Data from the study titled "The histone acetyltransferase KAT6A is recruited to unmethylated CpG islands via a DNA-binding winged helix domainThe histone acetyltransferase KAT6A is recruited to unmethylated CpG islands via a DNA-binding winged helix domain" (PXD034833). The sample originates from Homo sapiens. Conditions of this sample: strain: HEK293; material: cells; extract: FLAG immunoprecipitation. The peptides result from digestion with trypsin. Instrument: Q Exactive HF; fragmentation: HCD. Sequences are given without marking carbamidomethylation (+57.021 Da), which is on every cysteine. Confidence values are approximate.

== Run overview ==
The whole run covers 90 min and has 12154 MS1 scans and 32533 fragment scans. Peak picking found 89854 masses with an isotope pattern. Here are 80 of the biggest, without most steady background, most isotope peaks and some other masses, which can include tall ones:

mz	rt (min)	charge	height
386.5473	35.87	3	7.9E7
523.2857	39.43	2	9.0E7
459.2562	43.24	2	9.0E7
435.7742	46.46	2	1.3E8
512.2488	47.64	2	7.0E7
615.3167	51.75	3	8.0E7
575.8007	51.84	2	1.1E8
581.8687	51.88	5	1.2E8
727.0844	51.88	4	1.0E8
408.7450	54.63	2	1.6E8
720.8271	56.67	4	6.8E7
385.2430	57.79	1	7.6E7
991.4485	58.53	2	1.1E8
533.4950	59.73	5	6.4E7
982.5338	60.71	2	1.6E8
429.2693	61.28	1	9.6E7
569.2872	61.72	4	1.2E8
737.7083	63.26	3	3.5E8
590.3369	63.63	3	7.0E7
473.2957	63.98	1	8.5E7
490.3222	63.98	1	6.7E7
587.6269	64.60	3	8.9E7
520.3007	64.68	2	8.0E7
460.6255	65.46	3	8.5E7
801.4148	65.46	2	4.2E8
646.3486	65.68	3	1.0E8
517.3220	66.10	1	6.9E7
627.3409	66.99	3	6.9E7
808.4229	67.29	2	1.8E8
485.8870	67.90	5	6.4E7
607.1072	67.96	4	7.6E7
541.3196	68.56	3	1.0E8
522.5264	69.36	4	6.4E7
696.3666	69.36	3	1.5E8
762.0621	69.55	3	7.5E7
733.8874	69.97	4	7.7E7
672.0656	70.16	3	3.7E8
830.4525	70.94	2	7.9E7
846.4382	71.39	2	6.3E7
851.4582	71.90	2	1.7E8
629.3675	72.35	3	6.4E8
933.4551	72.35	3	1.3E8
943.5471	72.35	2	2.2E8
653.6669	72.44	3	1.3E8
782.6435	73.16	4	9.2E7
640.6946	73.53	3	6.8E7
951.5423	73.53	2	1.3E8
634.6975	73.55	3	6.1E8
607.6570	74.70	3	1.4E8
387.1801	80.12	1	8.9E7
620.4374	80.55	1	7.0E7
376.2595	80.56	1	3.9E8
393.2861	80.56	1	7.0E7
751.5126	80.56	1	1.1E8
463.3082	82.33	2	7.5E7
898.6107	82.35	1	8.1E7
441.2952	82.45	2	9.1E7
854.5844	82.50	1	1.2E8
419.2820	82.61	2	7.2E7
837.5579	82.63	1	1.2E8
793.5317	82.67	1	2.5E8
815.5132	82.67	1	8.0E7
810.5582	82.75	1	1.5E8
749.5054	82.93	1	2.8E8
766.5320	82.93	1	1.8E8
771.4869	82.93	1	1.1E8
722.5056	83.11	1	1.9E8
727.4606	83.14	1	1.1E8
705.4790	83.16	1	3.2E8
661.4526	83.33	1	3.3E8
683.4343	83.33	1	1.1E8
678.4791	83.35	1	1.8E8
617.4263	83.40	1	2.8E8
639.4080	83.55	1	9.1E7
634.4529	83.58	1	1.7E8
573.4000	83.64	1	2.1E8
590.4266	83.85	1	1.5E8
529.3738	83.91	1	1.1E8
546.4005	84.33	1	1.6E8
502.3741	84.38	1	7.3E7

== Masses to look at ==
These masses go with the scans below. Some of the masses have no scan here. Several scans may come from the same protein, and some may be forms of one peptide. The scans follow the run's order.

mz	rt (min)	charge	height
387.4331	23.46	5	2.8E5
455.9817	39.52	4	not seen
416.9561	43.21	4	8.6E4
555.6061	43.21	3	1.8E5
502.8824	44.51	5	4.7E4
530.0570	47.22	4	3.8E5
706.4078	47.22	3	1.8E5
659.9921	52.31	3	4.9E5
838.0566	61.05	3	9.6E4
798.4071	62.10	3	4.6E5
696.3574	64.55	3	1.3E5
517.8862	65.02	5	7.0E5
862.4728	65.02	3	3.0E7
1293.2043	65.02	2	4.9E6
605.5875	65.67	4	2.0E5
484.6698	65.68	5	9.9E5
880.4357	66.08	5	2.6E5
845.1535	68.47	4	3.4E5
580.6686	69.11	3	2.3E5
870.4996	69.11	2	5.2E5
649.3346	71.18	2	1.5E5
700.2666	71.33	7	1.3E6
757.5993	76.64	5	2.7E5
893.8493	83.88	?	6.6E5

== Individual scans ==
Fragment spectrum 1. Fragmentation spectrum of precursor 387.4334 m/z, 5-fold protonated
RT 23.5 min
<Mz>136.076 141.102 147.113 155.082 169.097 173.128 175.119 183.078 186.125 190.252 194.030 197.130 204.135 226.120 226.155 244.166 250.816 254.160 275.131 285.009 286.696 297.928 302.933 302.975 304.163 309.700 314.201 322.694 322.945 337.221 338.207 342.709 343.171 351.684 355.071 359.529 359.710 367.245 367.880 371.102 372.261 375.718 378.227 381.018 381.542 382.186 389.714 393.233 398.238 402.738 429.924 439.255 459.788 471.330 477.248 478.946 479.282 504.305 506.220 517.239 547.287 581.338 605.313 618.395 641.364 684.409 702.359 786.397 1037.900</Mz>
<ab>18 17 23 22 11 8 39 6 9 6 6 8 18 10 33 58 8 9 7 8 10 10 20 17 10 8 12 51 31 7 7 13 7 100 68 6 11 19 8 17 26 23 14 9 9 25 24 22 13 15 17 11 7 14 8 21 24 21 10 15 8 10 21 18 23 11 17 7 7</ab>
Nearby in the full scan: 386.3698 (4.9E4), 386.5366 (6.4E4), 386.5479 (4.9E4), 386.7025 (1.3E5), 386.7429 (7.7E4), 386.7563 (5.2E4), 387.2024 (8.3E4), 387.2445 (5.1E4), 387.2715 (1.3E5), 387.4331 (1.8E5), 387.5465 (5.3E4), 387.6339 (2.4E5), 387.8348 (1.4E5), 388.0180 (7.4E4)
Fragment ions: 147.113 = y1, 175.119 = b3-H2O++, 226.155 = y2-H2O, 244.166 = y2, 254.160 = b2, 309.700 = y5++, 367.245 = b3, 372.261 = y3, 389.714 = b6++, 471.330 = y4, 504.305 = b4, 618.395 = y5, 641.364 = b5
Assignment: RPIHHHVGKGPVFVKPK (prob. 99%)

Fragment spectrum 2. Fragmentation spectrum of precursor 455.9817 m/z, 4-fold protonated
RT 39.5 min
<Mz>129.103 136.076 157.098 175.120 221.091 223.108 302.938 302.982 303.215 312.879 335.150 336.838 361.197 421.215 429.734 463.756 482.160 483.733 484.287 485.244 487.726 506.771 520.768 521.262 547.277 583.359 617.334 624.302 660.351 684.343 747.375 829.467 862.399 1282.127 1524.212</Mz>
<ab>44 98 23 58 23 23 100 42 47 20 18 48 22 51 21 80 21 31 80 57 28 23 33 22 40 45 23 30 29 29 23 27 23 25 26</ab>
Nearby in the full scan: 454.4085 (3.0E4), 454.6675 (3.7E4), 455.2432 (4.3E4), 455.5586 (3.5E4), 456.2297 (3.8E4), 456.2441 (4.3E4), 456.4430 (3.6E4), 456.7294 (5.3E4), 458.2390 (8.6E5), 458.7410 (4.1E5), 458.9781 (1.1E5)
Fragment ions: 175.120 = y1, 361.197 = y2, 421.215 = b7++, 485.244 = b8++, 520.768 = b9++, 547.277 = y3, 684.343 = y4
Assignment: RRAEQEAQAPHWWR (prob. 99%)

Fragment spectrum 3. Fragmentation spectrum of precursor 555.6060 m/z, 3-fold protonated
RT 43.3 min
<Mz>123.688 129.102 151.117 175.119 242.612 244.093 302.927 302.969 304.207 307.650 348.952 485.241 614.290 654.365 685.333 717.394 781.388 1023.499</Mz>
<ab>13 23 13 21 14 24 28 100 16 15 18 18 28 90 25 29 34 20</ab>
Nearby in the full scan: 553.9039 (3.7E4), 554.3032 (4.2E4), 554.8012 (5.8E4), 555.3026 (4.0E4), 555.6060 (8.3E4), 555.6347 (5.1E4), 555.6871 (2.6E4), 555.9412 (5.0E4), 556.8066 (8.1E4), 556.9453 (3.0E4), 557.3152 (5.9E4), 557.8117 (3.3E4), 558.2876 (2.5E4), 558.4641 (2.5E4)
Fragment ions: 175.119 = y1, 307.650 = b5++, 485.241 = b4, 614.290 = b5, 685.333 = b6, 781.388 = y5
Assignment: RAEQEAQAPHWWR (prob. 90%)

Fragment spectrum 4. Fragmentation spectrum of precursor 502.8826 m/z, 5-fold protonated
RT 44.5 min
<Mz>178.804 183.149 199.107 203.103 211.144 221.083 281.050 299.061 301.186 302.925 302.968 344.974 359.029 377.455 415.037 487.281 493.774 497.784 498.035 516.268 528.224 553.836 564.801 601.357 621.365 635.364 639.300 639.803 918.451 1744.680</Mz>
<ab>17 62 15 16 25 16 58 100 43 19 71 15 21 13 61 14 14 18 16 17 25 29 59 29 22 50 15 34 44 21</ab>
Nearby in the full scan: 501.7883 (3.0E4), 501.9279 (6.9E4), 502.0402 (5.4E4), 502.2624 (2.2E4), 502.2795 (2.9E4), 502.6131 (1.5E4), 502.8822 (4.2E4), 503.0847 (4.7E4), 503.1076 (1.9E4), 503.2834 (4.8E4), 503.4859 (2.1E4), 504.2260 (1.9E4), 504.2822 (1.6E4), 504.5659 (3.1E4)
Fragment ions: 301.186 = y6++, 487.281 = y5-NH3, 516.268 = y10++, 553.836 = b10++, 564.801 = y11++, 601.357 = y6, 635.364 = b11++, 918.451 = y9
Assignment: KKPVKVEAPEYIPISDDPKASAK (prob. 90%)

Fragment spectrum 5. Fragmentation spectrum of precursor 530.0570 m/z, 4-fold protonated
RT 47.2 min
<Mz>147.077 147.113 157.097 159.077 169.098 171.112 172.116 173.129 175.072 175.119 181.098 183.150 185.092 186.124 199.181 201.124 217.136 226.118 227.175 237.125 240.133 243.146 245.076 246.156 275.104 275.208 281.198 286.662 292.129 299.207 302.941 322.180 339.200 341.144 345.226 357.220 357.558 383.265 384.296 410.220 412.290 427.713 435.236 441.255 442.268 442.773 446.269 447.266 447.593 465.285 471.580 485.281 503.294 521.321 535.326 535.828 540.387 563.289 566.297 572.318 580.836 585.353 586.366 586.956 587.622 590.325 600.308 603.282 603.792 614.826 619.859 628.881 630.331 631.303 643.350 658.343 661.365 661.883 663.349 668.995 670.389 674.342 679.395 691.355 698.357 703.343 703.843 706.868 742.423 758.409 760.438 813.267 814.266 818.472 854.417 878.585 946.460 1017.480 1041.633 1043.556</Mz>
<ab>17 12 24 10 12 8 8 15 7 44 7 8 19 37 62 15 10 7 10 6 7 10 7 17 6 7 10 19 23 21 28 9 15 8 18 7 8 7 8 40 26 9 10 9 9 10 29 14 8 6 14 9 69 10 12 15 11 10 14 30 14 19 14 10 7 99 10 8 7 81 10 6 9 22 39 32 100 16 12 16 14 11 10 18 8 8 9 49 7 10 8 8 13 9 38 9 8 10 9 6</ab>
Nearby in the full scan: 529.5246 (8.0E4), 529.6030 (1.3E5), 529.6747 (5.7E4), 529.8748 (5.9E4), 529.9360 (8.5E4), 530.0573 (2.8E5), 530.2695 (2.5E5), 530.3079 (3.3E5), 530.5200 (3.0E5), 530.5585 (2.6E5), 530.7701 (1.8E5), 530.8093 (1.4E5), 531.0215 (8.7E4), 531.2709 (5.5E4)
Fragment ions: 159.077 = internal AS, 169.098 = b2-NH3, 171.112 = internal VA, 173.129 = internal TV-CO, 175.119 = y1, 186.124 = b2, 199.181 = internal II-CO, 201.124 = internal TV, 227.175 = internal II, 243.146 = y5-H2O++, 246.156 = y2, 281.198 = b3-H2O, 286.662 = y6-H2O++, 292.129 = internal QY, 299.207 = b3, 322.180 = y7-H2O++, 339.200 = internal PLQ, 345.226 = y3, 384.296 = a4, 412.290 = b4, 446.269 = y4, 485.281 = y5-H2O, 503.294 = y5, 521.321 = b9++, 540.387 = b5, 572.318 = y6-H2O, 585.353 = b10++, 590.325 = y6, 619.859 = b11-H2O++, 628.881 = b11++, 643.350 = y7-H2O, 661.365 = y7, 670.389 = b12-H2O++, 679.395 = b12++, 742.423 = y8-H2O, 760.438 = y8, 878.585 = b8, 1041.633 = b9
Assignment: GKIIKPLQYQSTVASGTVAR (prob. 99%)

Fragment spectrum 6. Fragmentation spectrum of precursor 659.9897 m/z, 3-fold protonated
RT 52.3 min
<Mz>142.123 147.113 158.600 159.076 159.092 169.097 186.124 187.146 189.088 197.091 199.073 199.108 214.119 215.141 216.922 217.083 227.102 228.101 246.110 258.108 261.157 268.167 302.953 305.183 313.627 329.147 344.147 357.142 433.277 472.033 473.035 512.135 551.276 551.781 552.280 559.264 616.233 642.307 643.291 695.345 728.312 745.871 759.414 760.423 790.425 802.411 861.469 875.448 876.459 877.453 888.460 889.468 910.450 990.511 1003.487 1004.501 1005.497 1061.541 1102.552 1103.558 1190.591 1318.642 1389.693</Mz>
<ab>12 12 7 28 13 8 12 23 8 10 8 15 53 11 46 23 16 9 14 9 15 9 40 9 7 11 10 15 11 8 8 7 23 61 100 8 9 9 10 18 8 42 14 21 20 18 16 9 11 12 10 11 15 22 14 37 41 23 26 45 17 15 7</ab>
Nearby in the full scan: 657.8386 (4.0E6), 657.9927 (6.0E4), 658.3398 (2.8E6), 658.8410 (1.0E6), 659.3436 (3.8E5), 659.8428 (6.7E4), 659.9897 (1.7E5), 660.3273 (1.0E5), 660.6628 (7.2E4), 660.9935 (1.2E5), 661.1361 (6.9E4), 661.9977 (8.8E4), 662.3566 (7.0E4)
Fragment ions: 147.113 = y1, 159.076 = b2, 186.124 = y2-H2O, 228.101 = b3-H2O, 246.110 = b3, 258.108 = internal GAE, 305.183 = y3, 329.147 = internal AGAE, 357.142 = b4-H2O, 433.277 = y4, 642.307 = b7-H2O, 695.345 = y14++, 745.871 = y15++, 790.425 = y7, 802.411 = y16++, 861.469 = y8, 910.450 = y18++, 990.511 = y9, 1061.541 = y10, 1190.591 = y11, 1318.642 = y13, 1389.693 = y14
Assignment: SASELTAGAEAEAEEVKTGK (prob. 99%)

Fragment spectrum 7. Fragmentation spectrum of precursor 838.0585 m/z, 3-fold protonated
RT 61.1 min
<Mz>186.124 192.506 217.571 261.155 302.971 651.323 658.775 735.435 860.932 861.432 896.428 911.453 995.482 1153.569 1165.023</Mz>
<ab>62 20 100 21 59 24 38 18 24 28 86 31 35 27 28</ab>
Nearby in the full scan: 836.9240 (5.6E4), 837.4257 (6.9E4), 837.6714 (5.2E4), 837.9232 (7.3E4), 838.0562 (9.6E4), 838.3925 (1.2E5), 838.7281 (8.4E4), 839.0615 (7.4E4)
Fragment ions: 261.155 = y2, 651.323 = y5, 896.428 = y8, 995.482 = y9, 1153.569 = y11
Assignment: ALPGLSKQEDCCGTVGTSWGFNK (prob. 60%)

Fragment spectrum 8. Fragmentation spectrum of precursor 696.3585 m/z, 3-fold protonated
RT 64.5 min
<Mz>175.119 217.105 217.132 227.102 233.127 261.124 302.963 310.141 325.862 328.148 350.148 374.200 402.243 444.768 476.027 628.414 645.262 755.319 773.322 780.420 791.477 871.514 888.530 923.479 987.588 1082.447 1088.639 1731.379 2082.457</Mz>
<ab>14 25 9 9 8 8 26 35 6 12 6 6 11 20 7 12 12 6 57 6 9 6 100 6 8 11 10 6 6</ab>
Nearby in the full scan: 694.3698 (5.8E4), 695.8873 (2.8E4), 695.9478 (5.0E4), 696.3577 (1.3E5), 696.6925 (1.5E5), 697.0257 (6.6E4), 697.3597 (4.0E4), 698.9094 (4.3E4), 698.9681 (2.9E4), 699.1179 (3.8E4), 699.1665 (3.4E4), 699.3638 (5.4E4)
Fragment ions: 175.119 = y1, 227.102 = internal PE, 233.127 = internal PY-CO, 261.124 = internal PY, 310.141 = internal PET-H2O, 328.148 = internal PET, 402.243 = y3, 444.768 = y7++, 628.414 = y5, 645.262 = b6, 773.322 = b7, 791.477 = y6, 888.530 = y7, 923.479 = y16-NH3++, 1082.447 = b10-H2O, 1088.639 = y9
Assignment: HSYAGEQPETVPYLLLNR (prob. 99%)

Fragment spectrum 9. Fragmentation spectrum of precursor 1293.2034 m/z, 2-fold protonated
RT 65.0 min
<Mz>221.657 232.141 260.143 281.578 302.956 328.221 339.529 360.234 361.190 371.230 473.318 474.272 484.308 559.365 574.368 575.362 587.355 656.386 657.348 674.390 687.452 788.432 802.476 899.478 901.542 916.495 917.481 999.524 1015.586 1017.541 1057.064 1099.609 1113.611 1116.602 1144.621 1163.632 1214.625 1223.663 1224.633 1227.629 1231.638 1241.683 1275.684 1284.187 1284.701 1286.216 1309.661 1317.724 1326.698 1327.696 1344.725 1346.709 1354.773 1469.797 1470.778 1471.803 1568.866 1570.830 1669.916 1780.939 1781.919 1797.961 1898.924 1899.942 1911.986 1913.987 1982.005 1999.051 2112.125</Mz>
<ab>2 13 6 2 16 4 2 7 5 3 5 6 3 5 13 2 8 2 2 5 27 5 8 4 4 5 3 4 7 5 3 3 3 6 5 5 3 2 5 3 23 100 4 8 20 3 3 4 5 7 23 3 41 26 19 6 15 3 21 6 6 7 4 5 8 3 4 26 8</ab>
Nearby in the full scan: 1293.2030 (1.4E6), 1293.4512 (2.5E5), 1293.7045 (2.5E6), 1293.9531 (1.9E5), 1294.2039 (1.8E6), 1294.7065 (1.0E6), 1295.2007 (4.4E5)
Fragment ions: 232.141 = y2, 260.143 = b2, 328.221 = internal TIL, 360.234 = y3, 361.190 = b3, 473.318 = y4, 474.272 = b4, 559.365 = a5, 574.368 = y5, 587.355 = b5, 656.386 = b6-H2O, 674.390 = b6, 687.452 = y6, 788.432 = b7, 802.476 = y7, 899.478 = y16++, 901.542 = y8, 916.495 = b8, 999.524 = b9-H2O, 1015.586 = y9, 1017.541 = b9, 1057.064 = b19++, 1116.602 = b10, 1144.621 = y10, 1163.632 = y21++, 1214.625 = b11-NH3, 1223.663 = y11-H2O, 1231.638 = b11, 1241.683 = y11, 1284.187 = parent-H2O++, 1284.701 = parent-NH3++, 1326.698 = b12-H2O, 1327.696 = b12-NH3, 1344.725 = b12, 1354.773 = y12, 1469.797 = y13, 1568.866 = y14, 1570.830 = b14, 1669.916 = y15, 1780.939 = y16-NH3, 1797.961 = y16, 1898.924 = b17, 1899.942 = b17 iso1, 1911.986 = y17, 1982.005 = y18-NH3, 1999.051 = y18, 2112.125 = y19
Assignment: MKTILSNQTVDIPENVDITLKGR (prob. 99%)

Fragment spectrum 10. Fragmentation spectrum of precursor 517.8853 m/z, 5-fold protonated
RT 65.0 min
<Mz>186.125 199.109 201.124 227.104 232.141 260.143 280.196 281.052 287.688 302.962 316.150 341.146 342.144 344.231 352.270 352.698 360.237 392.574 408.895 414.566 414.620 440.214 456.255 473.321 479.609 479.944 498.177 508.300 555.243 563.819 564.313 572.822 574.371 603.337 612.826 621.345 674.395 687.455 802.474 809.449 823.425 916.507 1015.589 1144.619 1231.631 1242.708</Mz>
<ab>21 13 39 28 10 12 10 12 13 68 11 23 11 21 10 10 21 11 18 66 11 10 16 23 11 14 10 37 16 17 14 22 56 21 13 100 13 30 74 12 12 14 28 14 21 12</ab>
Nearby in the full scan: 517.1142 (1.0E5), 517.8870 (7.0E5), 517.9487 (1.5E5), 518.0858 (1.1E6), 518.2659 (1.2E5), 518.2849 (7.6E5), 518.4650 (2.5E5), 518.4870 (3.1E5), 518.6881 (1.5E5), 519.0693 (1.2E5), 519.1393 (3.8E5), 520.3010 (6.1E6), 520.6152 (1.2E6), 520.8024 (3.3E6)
Same neutral mass as scan 9, in a different charge state and at about the same time. Shared peaks include that scan's y2, y3, y4, y5, y6, y7, y9 and y10.
Fragment ions: 186.125 = internal KG, 199.109 = internal PE-CO, 201.124 = internal LS, 227.104 = internal PE, 232.141 = y2, 260.143 = b2, 287.688 = y5++, 316.150 = internal TVD, 341.146 = internal PEN, 344.231 = y6++, 360.237 = y3, 414.566 = y11+++, 440.214 = internal PENV, 473.321 = y4, 508.300 = y9++, 555.243 = internal PENVD, 563.819 = y10-H2O++, 564.313 = y10-NH3++, 572.822 = y10++, 574.371 = y5, 612.826 = y11-NH3++, 621.345 = y11++, 674.395 = b6, 687.455 = y6, 802.474 = y7, 916.507 = b8, 1015.589 = y9, 1144.619 = y10, 1231.631 = b11
Assignment: MKTILSNQTVDIPENVDITLKGR (prob. 99%)

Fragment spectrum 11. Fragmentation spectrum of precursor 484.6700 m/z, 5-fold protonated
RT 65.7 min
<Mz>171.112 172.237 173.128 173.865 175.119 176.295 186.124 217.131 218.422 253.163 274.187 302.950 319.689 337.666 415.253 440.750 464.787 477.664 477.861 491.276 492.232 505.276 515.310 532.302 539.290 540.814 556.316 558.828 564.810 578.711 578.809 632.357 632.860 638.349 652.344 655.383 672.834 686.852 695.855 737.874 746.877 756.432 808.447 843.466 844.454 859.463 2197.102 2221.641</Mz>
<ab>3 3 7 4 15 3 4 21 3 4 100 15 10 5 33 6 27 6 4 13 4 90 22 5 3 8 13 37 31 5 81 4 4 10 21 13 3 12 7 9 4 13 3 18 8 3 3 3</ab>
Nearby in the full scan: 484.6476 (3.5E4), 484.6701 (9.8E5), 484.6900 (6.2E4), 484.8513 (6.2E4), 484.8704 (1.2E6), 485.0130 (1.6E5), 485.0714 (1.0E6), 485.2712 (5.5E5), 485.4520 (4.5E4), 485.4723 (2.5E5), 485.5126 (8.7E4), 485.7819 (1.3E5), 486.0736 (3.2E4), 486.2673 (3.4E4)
Fragment ions: 175.119 = y1, 186.124 = internal GK, 253.163 = b2-NH3, 274.187 = y2, 319.689 = b5++, 415.253 = y7++, 440.750 = b7++, 464.787 = y8++, 505.276 = b8++, 515.310 = y9++, 558.828 = y10++, 578.809 = b9++, 632.357 = y11++, 632.860 = y11++ iso1, 652.344 = b10++, 686.852 = b11-H2O++, 695.855 = b11++, 737.874 = b12-NH3++
Assignment: IRPRDLEEFFSTVGKVRDVR (prob. 99%)

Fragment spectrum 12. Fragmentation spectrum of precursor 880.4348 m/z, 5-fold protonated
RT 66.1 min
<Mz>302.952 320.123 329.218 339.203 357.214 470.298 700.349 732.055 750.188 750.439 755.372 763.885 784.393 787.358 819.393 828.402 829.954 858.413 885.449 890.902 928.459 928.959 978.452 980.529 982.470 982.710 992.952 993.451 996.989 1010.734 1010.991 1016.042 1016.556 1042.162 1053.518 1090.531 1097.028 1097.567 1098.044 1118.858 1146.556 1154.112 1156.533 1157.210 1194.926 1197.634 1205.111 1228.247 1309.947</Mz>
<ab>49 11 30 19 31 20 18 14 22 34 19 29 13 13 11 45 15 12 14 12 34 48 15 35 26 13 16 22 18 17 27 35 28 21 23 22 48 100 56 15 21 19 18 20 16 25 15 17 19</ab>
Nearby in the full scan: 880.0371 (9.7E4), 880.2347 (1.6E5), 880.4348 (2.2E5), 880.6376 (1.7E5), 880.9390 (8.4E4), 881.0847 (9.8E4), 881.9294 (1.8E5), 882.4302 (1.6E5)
Fragment ions: 329.218 = a4, 339.203 = b4-H2O, 357.214 = b4, 470.298 = b5, 755.372 = y13-NH3++, 763.885 = y13++, 819.393 = y14-H2O++, 828.402 = y14++, 928.459 = y16++, 928.959 = y16++ iso1, 1053.518 = y18++, 1097.028 = y19++, 1146.556 = y20++, 1156.533 = y31+++
Assignment: SLGVLPFTLNSGSPEKTCSQVSSYSLEQESNGEIEHVTKR at M+3 (prob. 50%) or SLGVLPFTLN[+0.9840]SGSPEKTCSQVSSYSLEQESNGEIEHVTKR at M+2 (prob. 10%)
Deamidation and a 13C precursor both add about 1 Da.

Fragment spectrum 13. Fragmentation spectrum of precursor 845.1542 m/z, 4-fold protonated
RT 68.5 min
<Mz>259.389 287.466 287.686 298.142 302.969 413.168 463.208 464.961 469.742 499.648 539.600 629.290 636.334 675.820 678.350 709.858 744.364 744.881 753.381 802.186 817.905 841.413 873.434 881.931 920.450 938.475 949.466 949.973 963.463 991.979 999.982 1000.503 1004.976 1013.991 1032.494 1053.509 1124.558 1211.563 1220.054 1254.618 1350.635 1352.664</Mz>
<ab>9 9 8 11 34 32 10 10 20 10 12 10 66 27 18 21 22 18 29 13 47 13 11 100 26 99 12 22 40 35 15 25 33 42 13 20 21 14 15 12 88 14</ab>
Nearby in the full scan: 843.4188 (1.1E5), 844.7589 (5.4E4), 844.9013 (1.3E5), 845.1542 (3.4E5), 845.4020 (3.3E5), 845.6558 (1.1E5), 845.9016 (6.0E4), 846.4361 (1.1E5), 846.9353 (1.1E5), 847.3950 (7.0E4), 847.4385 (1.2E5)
Fragment ions: 298.142 = internal PEA, 413.168 = internal PEAD, 469.742 = y7++, 636.334 = b11++, 675.820 = y11++, 678.350 = y5, 709.858 = b12++, 744.364 = b13-H2O++, 753.381 = b13++, 817.905 = b14++, 841.413 = y6, 873.434 = b7, 881.931 = b15++, 920.450 = y7-H2O, 938.475 = y7, 963.463 = b16++, 1004.976 = b17-H2O++, 1013.991 = b17++, 1053.509 = y8, 1124.558 = y9, 1211.563 = b21-NH3++, 1220.054 = b21++, 1254.618 = b11-NH3, 1350.635 = y11
Assignment: RQPYGRDALVDFSEQYTPEADPYFIQDR at M+1 (prob. 90%)

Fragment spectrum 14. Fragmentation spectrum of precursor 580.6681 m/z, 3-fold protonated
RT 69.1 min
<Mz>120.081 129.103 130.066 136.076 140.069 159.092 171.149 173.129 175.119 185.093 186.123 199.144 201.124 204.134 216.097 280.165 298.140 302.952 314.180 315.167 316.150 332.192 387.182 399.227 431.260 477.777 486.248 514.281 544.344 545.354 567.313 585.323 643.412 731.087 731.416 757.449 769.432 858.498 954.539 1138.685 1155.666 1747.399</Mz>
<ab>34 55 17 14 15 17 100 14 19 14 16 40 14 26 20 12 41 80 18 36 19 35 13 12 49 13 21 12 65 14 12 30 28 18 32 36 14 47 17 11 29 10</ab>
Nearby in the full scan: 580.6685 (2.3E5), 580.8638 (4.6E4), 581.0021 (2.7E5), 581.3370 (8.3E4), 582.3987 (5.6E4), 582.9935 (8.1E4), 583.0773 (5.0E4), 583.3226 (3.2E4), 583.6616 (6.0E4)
Fragment ions: 129.103 = y1-H2O, 171.149 = a2, 173.129 = internal SL-CO, 185.093 = internal PS, 186.123 = y2-H2O, 199.144 = b2, 201.124 = internal SL, 204.134 = y2, 216.097 = internal TN, 298.140 = internal DSL-H2O, 314.180 = y3-H2O, 315.167 = y3-NH3, 316.150 = internal DSL, 332.192 = y3, 431.260 = y4, 514.281 = b5, 544.344 = y5, 567.313 = b6-H2O, 585.323 = b6, 643.412 = y6, 757.449 = y7, 858.498 = y8, 1155.666 = y11
Assignment: VVDSLAPSITNVLVQGK (prob. 99%)

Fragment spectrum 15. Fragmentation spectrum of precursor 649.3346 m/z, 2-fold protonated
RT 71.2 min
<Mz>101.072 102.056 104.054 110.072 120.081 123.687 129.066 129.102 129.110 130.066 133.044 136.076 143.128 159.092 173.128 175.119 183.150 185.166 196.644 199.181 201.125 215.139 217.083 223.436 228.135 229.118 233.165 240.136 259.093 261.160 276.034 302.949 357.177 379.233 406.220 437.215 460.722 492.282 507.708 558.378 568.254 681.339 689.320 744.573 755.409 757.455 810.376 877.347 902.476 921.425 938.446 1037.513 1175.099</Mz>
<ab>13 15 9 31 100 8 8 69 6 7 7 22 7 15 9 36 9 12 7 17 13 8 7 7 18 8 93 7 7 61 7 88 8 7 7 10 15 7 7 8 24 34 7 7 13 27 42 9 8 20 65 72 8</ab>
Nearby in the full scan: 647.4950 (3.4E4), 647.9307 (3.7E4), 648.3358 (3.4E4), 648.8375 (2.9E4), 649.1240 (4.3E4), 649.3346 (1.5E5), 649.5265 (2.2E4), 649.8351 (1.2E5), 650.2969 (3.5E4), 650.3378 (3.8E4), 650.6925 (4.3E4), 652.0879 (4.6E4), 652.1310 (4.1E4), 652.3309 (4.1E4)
Fragment ions: 101.072 = imm(Q), 102.056 = imm(E), 104.054 = imm(M), 120.081 = imm(F), 175.119 = y1, 228.135 = internal VQ, 233.165 = a2, 261.160 = b2, 357.177 = internal VQE, 437.215 = y3, 460.722 = y7-H2O++, 568.254 = y4, 681.339 = y5, 810.376 = y6, 921.425 = y7-NH3, 938.446 = y7, 1037.513 = y8
Assignment: FLVQEIMFDR (prob. 99%)

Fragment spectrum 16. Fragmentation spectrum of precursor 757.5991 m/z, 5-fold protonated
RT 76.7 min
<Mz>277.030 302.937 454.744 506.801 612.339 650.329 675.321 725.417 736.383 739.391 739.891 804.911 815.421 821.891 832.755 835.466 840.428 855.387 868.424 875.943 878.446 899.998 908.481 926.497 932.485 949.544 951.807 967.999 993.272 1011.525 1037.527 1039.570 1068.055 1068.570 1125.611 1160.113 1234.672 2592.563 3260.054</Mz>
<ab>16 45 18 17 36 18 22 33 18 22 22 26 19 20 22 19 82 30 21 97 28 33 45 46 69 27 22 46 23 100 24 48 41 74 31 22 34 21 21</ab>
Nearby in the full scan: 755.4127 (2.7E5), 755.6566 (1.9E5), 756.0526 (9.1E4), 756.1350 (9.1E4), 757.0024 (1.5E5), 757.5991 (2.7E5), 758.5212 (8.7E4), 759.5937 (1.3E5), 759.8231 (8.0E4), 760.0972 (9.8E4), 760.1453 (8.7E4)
Fragment ions: 454.744 = y8++, 612.339 = b6, 650.329 = b13++, 725.417 = b7, 739.391 = y13++, 739.891 = y13++ iso1, 804.911 = y14++, 815.421 = b16-NH3++, 840.428 = y15++, 875.943 = y16++, 908.481 = y8, 926.497 = b10, 932.485 = y17++, 967.999 = y18++, 1011.525 = y19++, 1039.570 = b11, 1068.055 = y20++, 1160.113 = y22++, 1234.672 = y11
Assignment: SGEKPLLGGSLMEYAILSAIAAMNEPKTCSTTALKK at M+3 (prob. 90%)

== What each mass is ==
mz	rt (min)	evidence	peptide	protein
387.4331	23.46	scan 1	RPIHHHVGKGPVFVKPK	LTBP1
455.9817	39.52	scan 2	RRAEQEAQAPHWWR	MRPL38
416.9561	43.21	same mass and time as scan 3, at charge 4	RAEQEAQAPHWWR	MRPL38
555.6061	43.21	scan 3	RAEQEAQAPHWWR	MRPL38
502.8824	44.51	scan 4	KKPVKVEAPEYIPISDDPKASAK	KNOP1
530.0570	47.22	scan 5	GKIIKPLQYQSTVASGTVAR	GNL2
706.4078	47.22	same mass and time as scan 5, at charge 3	GKIIKPLQYQSTVASGTVAR	GNL2
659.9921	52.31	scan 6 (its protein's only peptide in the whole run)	SASELTAGAEAEAEEVKTGK	TSPYL1 (rests on one peptide)
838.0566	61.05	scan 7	ALPGLSKQEDCCGTVGTSWGFNK (uncertain)	LTBP1, if the peptide is right
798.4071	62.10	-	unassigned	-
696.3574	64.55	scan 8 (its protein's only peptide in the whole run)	HSYAGEQPETVPYLLLNR	FAM83B (rests on one peptide)
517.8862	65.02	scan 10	MKTILSNQTVDIPENVDITLKGR	RPL9
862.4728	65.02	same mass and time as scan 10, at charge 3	MKTILSNQTVDIPENVDITLKGR	RPL9
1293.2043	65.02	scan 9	MKTILSNQTVDIPENVDITLKGR	RPL9
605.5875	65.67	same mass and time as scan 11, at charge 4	IRPRDLEEFFSTVGKVRDVR	RBM39
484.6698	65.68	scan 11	IRPRDLEEFFSTVGKVRDVR	RBM39
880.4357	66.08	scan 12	SLGVLPFTLNSGSPEKTCSQVSSYSLEQESNGEIEHVTKR at M+3 (only a guess)	NCAPD3, if the peptide is right
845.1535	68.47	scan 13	RQPYGRDALVDFSEQYTPEADPYFIQDR at M+1	LTBP1
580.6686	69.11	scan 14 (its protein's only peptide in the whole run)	VVDSLAPSITNVLVQGK	PHKB (rests on one peptide)
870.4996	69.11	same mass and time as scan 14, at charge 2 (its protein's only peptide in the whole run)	VVDSLAPSITNVLVQGK	PHKB (rests on one peptide)
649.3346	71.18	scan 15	FLVQEIMFDR	NCAPD3
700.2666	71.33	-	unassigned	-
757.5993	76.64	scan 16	SGEKPLLGGSLMEYAILSAIAAMNEPKTCSTTALKK at M+3	HP1BP3
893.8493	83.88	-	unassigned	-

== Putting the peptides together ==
- Scans 1 and 13: 2 peptides of Latent-transforming growth factor beta-binding protein 1 (LTBP1, Q14766). These scans cover residues 744-760 and 1585-1612 of its 1721 residues. Scan 7 may belong here too.
- Scans 2 and 3: 2 peptides of Large ribosomal subunit protein mL38 (MRPL38, Q96DV4). These scans cover residues 59-72 of its 380 residues.